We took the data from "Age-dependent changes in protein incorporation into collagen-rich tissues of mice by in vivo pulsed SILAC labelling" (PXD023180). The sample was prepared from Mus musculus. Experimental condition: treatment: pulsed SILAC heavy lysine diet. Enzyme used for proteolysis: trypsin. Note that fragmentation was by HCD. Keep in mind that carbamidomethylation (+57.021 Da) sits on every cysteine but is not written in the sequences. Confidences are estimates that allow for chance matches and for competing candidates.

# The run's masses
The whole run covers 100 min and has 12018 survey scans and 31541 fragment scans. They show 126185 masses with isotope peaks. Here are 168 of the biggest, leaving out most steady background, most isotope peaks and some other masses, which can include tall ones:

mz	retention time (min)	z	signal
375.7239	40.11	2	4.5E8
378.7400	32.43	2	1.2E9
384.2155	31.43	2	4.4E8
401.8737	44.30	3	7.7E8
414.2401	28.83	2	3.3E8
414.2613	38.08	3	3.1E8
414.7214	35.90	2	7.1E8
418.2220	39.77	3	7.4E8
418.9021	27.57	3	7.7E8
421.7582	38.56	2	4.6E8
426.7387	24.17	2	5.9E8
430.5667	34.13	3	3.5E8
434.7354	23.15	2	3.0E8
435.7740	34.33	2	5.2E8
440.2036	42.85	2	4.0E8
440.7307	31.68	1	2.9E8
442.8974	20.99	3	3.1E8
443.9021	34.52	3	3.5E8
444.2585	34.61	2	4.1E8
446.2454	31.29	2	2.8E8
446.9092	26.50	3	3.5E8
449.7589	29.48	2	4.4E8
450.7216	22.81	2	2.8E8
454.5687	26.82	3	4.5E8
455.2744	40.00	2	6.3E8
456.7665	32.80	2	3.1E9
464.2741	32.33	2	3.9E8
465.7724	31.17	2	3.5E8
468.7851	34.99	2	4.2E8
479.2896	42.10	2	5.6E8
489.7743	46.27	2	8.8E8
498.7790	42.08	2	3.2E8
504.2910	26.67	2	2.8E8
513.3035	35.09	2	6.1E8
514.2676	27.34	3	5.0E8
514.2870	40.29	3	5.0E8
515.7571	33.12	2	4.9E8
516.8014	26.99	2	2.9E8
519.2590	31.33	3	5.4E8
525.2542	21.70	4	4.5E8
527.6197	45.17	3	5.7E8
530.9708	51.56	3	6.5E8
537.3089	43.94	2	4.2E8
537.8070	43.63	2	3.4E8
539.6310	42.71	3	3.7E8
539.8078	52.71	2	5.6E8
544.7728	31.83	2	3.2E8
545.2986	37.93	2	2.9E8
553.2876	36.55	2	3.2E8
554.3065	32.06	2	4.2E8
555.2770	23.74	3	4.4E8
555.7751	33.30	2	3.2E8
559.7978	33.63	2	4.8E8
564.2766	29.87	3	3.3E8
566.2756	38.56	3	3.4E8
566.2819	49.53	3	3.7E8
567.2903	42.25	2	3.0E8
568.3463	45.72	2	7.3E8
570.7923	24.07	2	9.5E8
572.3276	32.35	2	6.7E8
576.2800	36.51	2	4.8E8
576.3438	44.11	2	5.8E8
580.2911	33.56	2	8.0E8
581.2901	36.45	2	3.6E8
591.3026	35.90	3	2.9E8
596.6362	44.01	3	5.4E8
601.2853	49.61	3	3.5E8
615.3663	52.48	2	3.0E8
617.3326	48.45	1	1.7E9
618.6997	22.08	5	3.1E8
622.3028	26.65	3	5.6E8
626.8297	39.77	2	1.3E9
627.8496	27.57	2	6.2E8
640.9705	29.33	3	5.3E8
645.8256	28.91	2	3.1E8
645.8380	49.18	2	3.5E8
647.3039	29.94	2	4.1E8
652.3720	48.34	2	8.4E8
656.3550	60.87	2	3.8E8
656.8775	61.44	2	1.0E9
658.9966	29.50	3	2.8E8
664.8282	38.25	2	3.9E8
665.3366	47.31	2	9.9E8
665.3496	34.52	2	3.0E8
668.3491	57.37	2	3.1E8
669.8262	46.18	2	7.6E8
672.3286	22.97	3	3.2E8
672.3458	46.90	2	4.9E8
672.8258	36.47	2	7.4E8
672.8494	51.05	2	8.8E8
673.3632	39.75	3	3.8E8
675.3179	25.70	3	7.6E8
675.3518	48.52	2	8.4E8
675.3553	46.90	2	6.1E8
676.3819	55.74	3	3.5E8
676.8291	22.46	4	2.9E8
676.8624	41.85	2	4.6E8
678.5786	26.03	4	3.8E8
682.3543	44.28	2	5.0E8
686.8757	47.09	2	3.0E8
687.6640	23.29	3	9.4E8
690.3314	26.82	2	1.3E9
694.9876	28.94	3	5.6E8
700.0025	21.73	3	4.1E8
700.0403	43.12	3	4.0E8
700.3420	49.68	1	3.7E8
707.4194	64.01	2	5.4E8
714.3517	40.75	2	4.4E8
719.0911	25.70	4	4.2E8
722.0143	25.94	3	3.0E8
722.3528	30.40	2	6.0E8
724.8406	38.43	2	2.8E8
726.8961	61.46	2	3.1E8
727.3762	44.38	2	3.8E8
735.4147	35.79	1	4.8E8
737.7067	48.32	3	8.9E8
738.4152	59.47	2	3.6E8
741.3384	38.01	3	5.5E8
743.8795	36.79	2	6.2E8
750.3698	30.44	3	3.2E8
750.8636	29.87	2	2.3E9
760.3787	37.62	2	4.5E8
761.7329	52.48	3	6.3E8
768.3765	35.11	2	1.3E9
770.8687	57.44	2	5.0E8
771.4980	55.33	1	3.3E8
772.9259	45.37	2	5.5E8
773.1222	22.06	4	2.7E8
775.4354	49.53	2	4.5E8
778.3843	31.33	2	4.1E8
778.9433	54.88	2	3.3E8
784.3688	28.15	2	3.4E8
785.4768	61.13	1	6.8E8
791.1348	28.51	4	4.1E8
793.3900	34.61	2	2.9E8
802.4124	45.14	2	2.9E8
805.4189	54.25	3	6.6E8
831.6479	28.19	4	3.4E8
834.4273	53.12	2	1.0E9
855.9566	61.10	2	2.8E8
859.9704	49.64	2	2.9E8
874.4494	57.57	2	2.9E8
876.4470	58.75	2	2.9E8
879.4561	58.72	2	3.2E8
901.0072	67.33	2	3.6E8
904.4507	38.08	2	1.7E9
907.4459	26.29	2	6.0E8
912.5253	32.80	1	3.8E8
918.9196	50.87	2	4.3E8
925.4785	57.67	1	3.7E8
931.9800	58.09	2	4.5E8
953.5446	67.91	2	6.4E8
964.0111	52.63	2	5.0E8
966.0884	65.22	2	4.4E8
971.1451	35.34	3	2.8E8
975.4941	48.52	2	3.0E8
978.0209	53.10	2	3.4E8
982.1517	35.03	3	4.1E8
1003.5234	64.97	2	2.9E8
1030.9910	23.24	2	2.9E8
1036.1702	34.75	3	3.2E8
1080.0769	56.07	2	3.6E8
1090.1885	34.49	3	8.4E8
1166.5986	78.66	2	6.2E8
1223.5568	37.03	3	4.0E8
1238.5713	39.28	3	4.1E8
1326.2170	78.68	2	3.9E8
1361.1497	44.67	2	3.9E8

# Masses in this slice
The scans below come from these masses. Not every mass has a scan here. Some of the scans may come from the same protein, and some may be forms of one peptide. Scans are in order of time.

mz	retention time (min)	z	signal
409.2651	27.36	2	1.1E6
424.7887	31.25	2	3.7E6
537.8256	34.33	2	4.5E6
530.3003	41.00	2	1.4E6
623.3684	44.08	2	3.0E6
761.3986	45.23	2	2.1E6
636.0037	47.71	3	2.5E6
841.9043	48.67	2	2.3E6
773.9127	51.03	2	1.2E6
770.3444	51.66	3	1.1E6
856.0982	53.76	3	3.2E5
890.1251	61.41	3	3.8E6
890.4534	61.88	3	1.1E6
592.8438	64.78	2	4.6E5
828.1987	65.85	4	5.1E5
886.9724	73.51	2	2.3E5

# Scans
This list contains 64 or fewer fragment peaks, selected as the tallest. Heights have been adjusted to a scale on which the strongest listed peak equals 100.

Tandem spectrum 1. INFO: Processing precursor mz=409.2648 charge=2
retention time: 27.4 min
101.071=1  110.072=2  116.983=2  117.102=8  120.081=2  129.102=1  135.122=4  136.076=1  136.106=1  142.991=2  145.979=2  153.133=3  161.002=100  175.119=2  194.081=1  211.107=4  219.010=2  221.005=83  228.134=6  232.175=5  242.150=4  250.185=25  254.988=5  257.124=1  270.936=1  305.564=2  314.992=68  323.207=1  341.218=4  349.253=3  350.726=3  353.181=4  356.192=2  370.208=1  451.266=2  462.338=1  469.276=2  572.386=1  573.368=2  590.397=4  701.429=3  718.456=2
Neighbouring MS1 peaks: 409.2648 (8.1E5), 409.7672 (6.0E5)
Matched peaks:
101.071 → imm. Q
135.122 → y1-H2O
136.106 → y1-NH3
153.133 → y1
211.107 → b2-NH3
228.134 → b2
232.175 → y2-H2O
250.185 → y2
349.253 → y3
356.192 → b3
451.266 → b4-H2O
462.338 → y4
469.276 → b4
573.368 → y5-NH3
590.397 → y5
701.429 → y6-NH3
718.456 → y6
Ranked matches:
1) VQQLVPK(+6) (0.99)
From: Alpha-actinin-4 (Actn4, P57780)

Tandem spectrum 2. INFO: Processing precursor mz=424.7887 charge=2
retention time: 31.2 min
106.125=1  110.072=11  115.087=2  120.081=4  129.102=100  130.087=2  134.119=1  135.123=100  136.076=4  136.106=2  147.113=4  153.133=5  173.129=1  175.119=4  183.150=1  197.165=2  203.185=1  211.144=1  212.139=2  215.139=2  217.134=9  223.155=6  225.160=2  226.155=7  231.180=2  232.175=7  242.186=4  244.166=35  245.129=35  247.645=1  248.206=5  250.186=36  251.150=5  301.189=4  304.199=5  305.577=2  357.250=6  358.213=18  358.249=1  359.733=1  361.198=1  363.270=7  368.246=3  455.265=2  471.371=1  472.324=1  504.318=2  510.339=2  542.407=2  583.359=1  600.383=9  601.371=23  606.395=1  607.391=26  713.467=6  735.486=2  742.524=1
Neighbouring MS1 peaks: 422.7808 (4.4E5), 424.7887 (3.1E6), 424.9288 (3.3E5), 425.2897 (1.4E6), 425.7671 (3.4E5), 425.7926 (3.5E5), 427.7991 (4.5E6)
Matched peaks:
110.072 → imm. H
129.102 → y1-H2O
130.087 → y1-NH3
147.113 → y1
225.160 → b2-NH3
242.186 → b2
304.199 → y5++
510.339 → y4
607.391 → y5
Ranked matches:
1) KLPLLHK (0.85)
2) LKPLLHK (0.05)
These differ by one swap of neighbours.
From: Disintegrin and metalloproteinase domain-containing protein 7 (Adam7, O35227)

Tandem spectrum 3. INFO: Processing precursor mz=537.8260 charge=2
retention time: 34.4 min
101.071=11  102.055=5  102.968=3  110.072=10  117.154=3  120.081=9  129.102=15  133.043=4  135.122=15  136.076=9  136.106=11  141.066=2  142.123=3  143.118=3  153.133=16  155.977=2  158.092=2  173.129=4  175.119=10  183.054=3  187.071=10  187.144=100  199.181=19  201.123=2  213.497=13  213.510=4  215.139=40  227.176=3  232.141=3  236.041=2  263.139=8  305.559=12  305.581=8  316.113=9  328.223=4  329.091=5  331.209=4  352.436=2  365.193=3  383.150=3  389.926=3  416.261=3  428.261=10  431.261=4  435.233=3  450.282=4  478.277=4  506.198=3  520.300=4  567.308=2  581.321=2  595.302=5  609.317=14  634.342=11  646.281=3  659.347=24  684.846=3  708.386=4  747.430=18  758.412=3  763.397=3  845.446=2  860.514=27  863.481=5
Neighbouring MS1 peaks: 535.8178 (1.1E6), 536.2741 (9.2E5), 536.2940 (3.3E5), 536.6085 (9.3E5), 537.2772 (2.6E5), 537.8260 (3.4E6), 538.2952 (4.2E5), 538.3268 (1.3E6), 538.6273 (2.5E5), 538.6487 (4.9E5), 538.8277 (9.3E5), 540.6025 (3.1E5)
Matched peaks:
110.072 → imm. H
135.122 → y1-H2O
136.106 → y1-NH3
153.133 → y1
187.144 → a2
199.181 → int LL-CO
215.139 → b2
227.176 → int LL
328.223 → b3
365.193 → int LNH
383.150 → int NHM
478.277 → int LLNH
520.300 → y4
634.342 → y5
747.430 → y6
860.514 → y7
Ranked matches:
1) TLLLNHMVK(+6) (0.99)
From: Transforming growth factor-beta-induced protein ig-h3 (Tgfbi, P82198)

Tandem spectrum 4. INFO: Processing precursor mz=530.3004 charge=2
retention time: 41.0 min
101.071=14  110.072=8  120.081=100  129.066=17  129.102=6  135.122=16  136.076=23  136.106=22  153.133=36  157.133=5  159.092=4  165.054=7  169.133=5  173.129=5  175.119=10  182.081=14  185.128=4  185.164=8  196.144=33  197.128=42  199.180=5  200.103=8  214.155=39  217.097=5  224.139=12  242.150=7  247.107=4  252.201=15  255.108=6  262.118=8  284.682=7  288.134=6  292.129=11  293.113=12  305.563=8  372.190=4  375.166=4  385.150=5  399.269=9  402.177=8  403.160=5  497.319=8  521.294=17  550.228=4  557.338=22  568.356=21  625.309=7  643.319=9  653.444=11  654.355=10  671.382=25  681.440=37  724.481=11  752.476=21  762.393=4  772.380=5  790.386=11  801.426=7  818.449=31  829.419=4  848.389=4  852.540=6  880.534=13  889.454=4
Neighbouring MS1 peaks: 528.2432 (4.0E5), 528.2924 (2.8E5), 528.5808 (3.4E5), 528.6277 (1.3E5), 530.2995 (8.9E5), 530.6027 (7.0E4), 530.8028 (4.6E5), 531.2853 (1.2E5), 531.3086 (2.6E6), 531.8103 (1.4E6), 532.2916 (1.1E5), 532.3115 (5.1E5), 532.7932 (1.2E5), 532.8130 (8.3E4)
Matched peaks:
101.071 → a1
120.081 → imm. F
135.122 → y1-H2O
136.106 → y1-NH3
153.133 → y1
214.155 → a2
224.139 → b2-H2O
242.150 → b2
252.201 → y2
262.118 → int FN
372.190 → b3-NH3
399.269 → y3
521.294 → p-H2O++
557.338 → y5
643.319 → b6-H2O
654.355 → y6-NH3
671.382 → y6
790.386 → b7-H2O
801.426 → y7-NH3
818.449 → y7
889.454 → b8-H2O
Ranked matches:
1) QIFNGTFVK(+6) (0.99)
From: Large ribosomal subunit protein uL30 (Rpl7, P14148)

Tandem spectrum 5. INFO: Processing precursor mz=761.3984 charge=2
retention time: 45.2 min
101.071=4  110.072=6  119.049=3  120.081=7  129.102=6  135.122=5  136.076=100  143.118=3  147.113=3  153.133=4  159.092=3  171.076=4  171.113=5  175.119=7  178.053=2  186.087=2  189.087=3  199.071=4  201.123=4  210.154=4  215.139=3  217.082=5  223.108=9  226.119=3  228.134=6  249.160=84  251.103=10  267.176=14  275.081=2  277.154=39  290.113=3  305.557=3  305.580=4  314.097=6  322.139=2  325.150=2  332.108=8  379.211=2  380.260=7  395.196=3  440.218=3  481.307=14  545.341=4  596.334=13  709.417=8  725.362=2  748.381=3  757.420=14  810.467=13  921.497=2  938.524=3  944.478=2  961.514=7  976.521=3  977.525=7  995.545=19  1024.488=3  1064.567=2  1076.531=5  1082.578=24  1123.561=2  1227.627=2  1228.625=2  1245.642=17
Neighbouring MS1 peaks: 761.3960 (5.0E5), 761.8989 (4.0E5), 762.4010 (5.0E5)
Matched peaks:
101.071 → imm. Q
135.122 → y1-H2O
136.076 → imm. Y
143.118 → int LG-CO
153.133 → y1
171.113 → int LG
186.087 → int GQ
189.087 → int DT-CO
199.071 → int DT-H2O
210.154 → y2
215.139 → int TL
217.082 → int DT
223.108 → int YS-CO
228.134 → int LGG
249.160 → a2
251.103 → int YS
267.176 → y3
277.154 → b2
380.260 → y4
440.218 → b3
481.307 → y5
596.334 → y6
709.417 → y7
810.467 → y8
921.497 → y9-NH3
938.524 → y9
995.545 → y10
1064.567 → y11-H2O
1082.578 → y11
1227.627 → y12-H2O
1228.625 → y12-NH3
1245.642 → y12
Ranked matches:
1) YLYSGQTLDTLGGK(+6) (0.99)
From: Transforming growth factor-beta-induced protein ig-h3 (Tgfbi, P82198)

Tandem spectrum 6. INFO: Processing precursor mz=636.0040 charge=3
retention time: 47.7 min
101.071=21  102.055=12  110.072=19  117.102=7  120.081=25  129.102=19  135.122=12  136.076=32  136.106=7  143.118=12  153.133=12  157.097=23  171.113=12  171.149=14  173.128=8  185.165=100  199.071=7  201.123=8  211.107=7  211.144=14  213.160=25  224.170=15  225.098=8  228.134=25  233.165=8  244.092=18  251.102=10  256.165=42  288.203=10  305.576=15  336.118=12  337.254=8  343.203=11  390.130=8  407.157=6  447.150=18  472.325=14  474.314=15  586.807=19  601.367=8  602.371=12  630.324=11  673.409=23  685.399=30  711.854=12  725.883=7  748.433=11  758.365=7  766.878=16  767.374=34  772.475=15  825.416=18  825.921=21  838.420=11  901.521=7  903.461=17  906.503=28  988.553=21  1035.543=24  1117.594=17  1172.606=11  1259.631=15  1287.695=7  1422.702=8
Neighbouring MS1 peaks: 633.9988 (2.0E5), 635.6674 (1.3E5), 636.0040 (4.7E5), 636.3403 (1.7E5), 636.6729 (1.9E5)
Matched peaks:
101.071 → imm. Q
102.055 → imm. E
110.072 → imm. H
135.122 → y1-H2O
136.076 → imm. Y
136.106 → y1-NH3
153.133 → y1
185.165 → a2
213.160 → b2
224.170 → y2
336.118 → int DYG
337.254 → y3
407.157 → int QDY
474.314 → y4
602.371 → y5
630.324 → p-NH3+++
673.409 → y6
725.883 → y13++
772.475 → y7
838.420 → y15-H2O++
901.521 → y8
988.553 → y9
1117.594 → y10
1287.695 → y12
Ranked matches:
1) LVQDYGLESEVAQHLAK(+6) (0.99)
From: Glycerol-3-phosphate dehydrogenase, mitochondrial (Gpd2, Q64521)

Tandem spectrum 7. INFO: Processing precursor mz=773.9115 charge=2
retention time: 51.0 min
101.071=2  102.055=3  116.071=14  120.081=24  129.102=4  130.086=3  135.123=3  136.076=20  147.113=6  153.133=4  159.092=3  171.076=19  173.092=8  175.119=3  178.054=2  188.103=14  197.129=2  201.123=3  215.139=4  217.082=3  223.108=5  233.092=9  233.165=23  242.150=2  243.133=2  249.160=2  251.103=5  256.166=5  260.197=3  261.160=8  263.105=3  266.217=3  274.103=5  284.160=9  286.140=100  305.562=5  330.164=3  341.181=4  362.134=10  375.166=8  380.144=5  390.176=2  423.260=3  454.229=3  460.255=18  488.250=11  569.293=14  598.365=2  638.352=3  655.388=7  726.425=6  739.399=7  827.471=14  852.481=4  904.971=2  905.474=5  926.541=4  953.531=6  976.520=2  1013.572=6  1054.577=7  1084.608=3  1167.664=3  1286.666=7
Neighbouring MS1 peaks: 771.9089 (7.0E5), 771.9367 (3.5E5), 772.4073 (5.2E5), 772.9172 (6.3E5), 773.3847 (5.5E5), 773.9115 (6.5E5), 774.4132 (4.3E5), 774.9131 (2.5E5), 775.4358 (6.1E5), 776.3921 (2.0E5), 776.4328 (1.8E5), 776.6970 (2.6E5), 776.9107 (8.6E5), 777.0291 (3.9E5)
Matched peaks:
101.071 → imm. Q
120.081 → imm. F
135.123 → y1-H2O
153.133 → y1
233.165 → a2
261.160 → b2
266.217 → y2
274.103 → int SDA
390.176 → int GGFQ
598.365 → y5
655.388 → y6
726.425 → y7
827.471 → y8
926.541 → y9
1013.572 → y10
1084.608 → y11
1286.666 → y13
Ranked matches:
1) FLSDASVTAGGFQIK(+6) (0.99)
From: Tumor necrosis factor-inducible gene 6 protein (Tnfaip6, O08859)
Apparently also in the isolation window: YSELTTLTSQYIK (2+), giving y1 147.113, b2 251.103, y2 260.197, b3 380.144, y3 423.260, y5 638.352, y6 739.399, y7 852.481, y8 953.531, y9 1054.577, y10 1167.664

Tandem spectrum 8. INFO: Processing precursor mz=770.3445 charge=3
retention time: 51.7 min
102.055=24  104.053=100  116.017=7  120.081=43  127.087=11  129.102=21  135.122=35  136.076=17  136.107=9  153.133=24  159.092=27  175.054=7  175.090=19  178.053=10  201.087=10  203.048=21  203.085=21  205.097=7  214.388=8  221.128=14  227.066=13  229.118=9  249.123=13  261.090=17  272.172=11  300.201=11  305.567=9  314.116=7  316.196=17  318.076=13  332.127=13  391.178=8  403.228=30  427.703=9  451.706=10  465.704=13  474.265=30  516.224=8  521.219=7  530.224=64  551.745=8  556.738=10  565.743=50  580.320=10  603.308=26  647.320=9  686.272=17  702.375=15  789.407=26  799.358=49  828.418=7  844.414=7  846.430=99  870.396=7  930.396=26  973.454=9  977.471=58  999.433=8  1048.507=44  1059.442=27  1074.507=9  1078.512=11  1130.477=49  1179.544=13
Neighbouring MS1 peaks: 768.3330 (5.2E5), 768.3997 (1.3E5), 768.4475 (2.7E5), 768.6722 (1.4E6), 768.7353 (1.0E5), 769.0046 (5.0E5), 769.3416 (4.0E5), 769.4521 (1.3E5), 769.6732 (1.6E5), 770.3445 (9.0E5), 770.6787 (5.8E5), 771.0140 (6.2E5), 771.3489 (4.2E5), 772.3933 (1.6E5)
Matched peaks:
102.055 → imm. E
104.053 → imm. M
135.122 → y1-H2O
136.076 → imm. Y
136.107 → y1-NH3
153.133 → y1
175.090 → int AM-CO
201.087 → int EA
203.085 → int AM
229.118 → int DL
261.090 → int ME
314.116 → int MEA-H2O
316.196 → y2
332.127 → int MEA
391.178 → b8-H2O++
403.228 → y3
465.704 → b9++
474.265 → y4
521.219 → b10-H2O++
530.224 → b10++
556.738 → b11-H2O++
565.743 → b11++
603.308 → y5
686.272 → b7
702.375 → y6
789.407 → y7
799.358 → b8
828.418 → y8-H2O
846.430 → y8
930.396 → b9
977.471 → y9
1048.507 → y10
1059.442 → b10
1130.477 → b11
1179.544 → y11
Ranked matches:
1) ASSHSTDLMEAMAMGSVEASYK(+6) (0.99)
From: Isoform M1 of Pyruvate kinase PKM (Pkm, P52480-2)

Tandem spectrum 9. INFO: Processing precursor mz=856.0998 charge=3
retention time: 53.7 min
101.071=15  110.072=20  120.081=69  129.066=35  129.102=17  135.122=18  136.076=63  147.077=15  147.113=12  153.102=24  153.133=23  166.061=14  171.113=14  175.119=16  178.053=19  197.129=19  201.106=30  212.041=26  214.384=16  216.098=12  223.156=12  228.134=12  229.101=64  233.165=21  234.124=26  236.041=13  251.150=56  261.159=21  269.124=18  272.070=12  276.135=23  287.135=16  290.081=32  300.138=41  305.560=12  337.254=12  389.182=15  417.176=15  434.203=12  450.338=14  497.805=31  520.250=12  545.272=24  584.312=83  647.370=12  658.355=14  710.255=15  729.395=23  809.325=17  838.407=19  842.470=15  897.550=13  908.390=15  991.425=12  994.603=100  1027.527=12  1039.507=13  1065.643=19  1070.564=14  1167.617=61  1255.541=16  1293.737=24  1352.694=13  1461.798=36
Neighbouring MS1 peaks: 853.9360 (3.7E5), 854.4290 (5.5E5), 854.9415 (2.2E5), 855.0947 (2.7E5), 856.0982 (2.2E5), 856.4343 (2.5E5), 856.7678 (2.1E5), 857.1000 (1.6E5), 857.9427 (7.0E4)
Matched peaks:
110.072 → imm. H
135.122 → y1-H2O
136.076 → imm. Y
153.133 → y1
269.124 → int PGN
272.070 → b2-H2O
290.081 → b2
300.138 → int PMA
337.254 → y3
450.338 → y4
497.805 → y9++
520.250 → int PEGHV
545.272 → int PGNYL
647.370 → y12++
658.355 → int PGNYLI
710.255 → b6
809.325 → b7
897.550 → y8
908.390 → b8
991.425 → b9-H2O
994.603 → y9
1065.643 → y10
1255.541 → b11-H2O
1293.737 → y12
Ranked matches:
1) ECPEGHVVTYTPMAPGNYLIAIK(+6) (0.99)
From: Filamin-C (Flnc, Q8VHX6)

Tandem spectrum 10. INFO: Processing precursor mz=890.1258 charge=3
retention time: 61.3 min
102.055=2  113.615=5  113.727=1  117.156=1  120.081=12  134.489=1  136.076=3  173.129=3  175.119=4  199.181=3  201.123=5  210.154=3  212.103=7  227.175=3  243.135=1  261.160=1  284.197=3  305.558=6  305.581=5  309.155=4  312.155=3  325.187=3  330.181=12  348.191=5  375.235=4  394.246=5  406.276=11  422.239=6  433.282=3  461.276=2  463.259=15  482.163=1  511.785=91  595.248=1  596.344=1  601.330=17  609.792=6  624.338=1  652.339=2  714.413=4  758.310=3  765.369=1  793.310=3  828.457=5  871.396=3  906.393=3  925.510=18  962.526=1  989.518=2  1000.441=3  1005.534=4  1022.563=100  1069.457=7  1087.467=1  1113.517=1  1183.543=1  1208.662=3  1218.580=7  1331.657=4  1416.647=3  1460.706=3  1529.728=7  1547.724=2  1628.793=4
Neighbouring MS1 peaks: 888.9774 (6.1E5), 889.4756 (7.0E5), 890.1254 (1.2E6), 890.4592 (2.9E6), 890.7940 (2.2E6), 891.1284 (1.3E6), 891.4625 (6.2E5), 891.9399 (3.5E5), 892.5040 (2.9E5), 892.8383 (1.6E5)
Matched peaks:
102.055 → imm. E
120.081 → imm. F
136.076 → imm. Y
173.129 → a2
175.119 → y1
201.123 → b2
212.103 → int PN
243.135 → int LE
261.160 → int FL
309.155 → int PPN
325.187 → int PNL
330.181 → b3-H2O
348.191 → b3
375.235 → y3
422.239 → int PPNL
433.282 → a4
461.276 → b4
463.259 → y8++
482.163 → int DHND
511.785 → y9++
596.344 → a5
601.330 → y5
609.792 → b10++
624.338 → b5
714.413 → y6
765.369 → b13-H2O++
828.457 → y7
925.510 → y8
989.518 → b8
1005.534 → y9-NH3
1022.563 → y9
1208.662 → y11
1218.580 → b10
1331.657 → b11
1460.706 → b12
1529.728 → b13-H2O
1547.724 → b13
1628.793 → b14-H2O
Ranked matches:
1) LSFLYLDHNDLESVPPNLPESLR (0.99)
From: Mimecan (Ogn, Q62000)

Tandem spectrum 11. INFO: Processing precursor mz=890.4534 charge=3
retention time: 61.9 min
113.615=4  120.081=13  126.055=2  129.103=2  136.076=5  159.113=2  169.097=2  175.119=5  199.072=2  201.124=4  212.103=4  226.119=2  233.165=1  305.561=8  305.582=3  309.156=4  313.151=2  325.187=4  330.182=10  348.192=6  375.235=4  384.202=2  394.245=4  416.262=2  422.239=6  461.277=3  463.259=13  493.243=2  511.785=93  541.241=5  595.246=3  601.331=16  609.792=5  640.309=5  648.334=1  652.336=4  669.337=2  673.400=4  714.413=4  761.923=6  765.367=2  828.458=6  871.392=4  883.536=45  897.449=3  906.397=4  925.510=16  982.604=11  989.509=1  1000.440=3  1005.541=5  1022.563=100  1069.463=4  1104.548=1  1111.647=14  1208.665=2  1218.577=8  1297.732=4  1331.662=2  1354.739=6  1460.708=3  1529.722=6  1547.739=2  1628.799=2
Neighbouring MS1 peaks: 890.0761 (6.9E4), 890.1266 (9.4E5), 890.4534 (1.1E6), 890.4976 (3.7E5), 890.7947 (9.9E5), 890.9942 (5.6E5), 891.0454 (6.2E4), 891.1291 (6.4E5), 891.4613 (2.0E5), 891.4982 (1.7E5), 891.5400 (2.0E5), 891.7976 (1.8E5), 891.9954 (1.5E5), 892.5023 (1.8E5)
Matched peaks:
120.081 → imm. F
136.076 → imm. Y
175.119 → y1
201.124 → b2
212.103 → int PN
309.156 → int PPN
325.187 → int PNL
330.182 → b3-H2O
348.192 → b3
375.235 → y3
422.239 → int PPNL
461.277 → b4
463.259 → y8++
511.785 → y9++
601.331 → y5
609.792 → b10++
648.334 → int PPNLPE
714.413 → y6
765.367 → b13-H2O++
828.458 → y7
925.510 → y8
989.509 → b8
1005.541 → y9-NH3
1022.563 → y9
1104.548 → y19++
1208.665 → y11
1218.577 → b10
1331.662 → b11
1460.708 → b12
1529.722 → b13-H2O
1547.739 → b13
1628.799 → b14-H2O
Ranked matches:
1) LSFLYLDHNDLESVPPNLPESLR with an M+1 precursor (0.90)
From: Mimecan (Ogn, Q62000)

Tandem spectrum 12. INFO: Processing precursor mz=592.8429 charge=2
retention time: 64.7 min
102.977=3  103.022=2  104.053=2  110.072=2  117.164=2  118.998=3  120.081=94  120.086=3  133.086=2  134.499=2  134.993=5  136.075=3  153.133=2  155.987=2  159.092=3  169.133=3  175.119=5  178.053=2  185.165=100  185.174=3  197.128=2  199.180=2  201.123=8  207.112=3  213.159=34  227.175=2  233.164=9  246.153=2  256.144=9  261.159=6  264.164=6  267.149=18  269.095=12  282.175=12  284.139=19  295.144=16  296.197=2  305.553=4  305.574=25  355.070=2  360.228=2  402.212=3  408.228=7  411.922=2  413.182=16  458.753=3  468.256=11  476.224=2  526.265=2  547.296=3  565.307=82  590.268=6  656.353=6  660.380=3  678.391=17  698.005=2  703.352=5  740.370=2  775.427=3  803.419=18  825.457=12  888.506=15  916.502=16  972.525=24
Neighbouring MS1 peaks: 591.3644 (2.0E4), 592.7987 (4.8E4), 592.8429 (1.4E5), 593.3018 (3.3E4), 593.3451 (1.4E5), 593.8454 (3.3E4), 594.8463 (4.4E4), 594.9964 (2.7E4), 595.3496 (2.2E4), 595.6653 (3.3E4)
Matched peaks:
120.081 → imm. F
153.133 → y1
159.092 → imm. W
185.165 → a2
213.159 → b2
233.164 → int IF-CO
256.144 → int PW-CO
261.159 → int IF
264.164 → y2-H2O
267.149 → int FF-CO
282.175 → y2
284.139 → int PW
295.144 → int FF
360.228 → b3
408.228 → int IFF
413.182 → int PWE
468.256 → y3
526.265 → int LPWE
547.296 → y4-H2O
565.307 → y4
660.380 → y5-H2O
678.391 → y5
825.457 → y6
972.525 → y7
Ranked matches:
1) VIFFLPWEK(+6) (0.99)
From: Glycerol-3-phosphate dehydrogenase, mitochondrial (Gpd2, Q64521)

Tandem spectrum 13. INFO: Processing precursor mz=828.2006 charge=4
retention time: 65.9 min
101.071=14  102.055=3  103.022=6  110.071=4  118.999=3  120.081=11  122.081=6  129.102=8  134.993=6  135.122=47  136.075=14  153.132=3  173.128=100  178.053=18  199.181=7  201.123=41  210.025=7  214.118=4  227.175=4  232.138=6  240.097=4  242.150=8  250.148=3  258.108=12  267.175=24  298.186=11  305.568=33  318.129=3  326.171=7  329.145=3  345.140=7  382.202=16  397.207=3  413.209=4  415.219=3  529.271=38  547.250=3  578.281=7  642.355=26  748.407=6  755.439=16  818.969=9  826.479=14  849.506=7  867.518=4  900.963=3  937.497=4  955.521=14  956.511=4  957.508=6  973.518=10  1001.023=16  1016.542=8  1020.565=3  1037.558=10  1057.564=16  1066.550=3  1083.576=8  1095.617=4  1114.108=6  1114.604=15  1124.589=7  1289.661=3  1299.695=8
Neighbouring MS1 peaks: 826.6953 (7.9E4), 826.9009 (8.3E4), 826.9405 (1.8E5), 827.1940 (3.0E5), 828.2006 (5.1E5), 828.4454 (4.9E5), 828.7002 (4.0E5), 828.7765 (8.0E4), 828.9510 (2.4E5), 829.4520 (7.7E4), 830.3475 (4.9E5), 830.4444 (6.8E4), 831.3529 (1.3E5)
Matched peaks:
101.071 → imm. Q
102.055 → imm. E
110.071 → imm. H
120.081 → imm. F
135.122 → y1-H2O
136.075 → imm. Y
153.132 → y1
173.128 → a2
199.181 → int LL-CO
201.123 → b2
227.175 → int LL
240.097 → int EQ-H2O
242.150 → int QL
250.148 → y2-NH3
258.108 → int EQ
267.175 → y2
298.186 → int YK(+6)
329.145 → int QEA
382.202 → y3
397.207 → b4-H2O
413.209 → int DYK(+6)
415.219 → b4
529.271 → y4
578.281 → b5
642.355 → y5
755.439 → y6
826.479 → y7
955.521 → y8
956.511 → y8 iso1
1001.023 → b17++
1057.564 → b18++
1066.550 → y9-NH3
1083.576 → y9
1114.108 → b19++
1114.604 → b19++ iso1
1124.589 → b10
1299.695 → y22++
Ranked matches:
1) SIVDYK(+6)PSLDLLEQQHQLIQEALIFDNK(+6) (0.99)
From: Alpha-actinin-4 (Actn4, P57780)

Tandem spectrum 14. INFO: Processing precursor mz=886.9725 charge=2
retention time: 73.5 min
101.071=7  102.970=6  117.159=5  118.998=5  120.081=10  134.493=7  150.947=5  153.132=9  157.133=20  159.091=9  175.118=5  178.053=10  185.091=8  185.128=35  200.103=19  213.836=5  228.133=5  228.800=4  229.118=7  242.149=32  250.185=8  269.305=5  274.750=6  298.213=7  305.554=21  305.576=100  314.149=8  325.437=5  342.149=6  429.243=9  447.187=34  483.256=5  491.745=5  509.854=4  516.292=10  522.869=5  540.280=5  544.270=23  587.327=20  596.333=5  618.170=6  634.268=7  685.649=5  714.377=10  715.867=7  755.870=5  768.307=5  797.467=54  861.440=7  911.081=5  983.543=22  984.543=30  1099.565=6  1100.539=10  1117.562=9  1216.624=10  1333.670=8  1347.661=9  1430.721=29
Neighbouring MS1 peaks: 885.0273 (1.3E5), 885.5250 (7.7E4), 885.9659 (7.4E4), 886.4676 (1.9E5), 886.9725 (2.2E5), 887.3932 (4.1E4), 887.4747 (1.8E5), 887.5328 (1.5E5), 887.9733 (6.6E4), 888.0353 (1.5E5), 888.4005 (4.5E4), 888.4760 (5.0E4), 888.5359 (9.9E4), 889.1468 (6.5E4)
Matched peaks:
101.071 → imm. Q
120.081 → imm. F
153.132 → y1
157.133 → a2
185.128 → b2
298.213 → b3
429.243 → y3
540.280 → b5-NH3
544.270 → y4
714.377 → y6
861.440 → y7
1100.539 → y9-NH3
1117.562 → y9
1216.624 → y10
1347.661 → y11
Ranked matches:
1) ALLQMVQQFAVDFEK(+6) (0.99)
From: Dynamin-1 (Dnm1, P39053) (or a close relative)

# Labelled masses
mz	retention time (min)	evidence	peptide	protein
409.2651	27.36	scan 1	VQQLVPK(+6)	Actn4
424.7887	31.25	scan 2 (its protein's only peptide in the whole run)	KLPLLHK	Adam7 (rests on one peptide)
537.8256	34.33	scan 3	TLLLNHMVK(+6)	Tgfbi
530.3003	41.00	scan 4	QIFNGTFVK(+6)	Rpl7
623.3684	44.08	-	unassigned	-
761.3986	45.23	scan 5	YLYSGQTLDTLGGK(+6)	Tgfbi
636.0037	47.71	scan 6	LVQDYGLESEVAQHLAK(+6)	Gpd2
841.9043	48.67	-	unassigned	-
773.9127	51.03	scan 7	FLSDASVTAGGFQIK(+6)	Tnfaip6
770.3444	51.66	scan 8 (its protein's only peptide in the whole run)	ASSHSTDLMEAMAMGSVEASYK(+6)	Pkm (rests on one peptide)
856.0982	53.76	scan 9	ECPEGHVVTYTPMAPGNYLIAIK(+6)	Flnc
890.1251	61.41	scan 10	LSFLYLDHNDLESVPPNLPESLR	Ogn
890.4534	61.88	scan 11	LSFLYLDHNDLESVPPNLPESLR with an M+1 precursor	Ogn
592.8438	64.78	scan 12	VIFFLPWEK(+6)	Gpd2
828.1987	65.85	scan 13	SIVDYK(+6)PSLDLLEQQHQLIQEALIFDNK(+6)	Actn4
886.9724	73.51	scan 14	ALLQMVQQFAVDFEK(+6)	Dnm1 (or a close relative)

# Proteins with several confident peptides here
- Scans 1 and 13: 2 peptides of Alpha-actinin-4 (Actn4, P57780). These scans cover residues 627-633 and 697-724 of its 912 residues.
- Scans 3 and 5: 2 peptides of Transforming growth factor-beta-induced protein ig-h3 (Tgfbi, P82198). These scans cover residues 433-441 and 448-461 of its 683 residues.
- Scans 6 and 12: 2 peptides of Glycerol-3-phosphate dehydrogenase, mitochondrial (Gpd2, Q64521). These scans cover residues 340-348 and 483-499 of its 727 residues.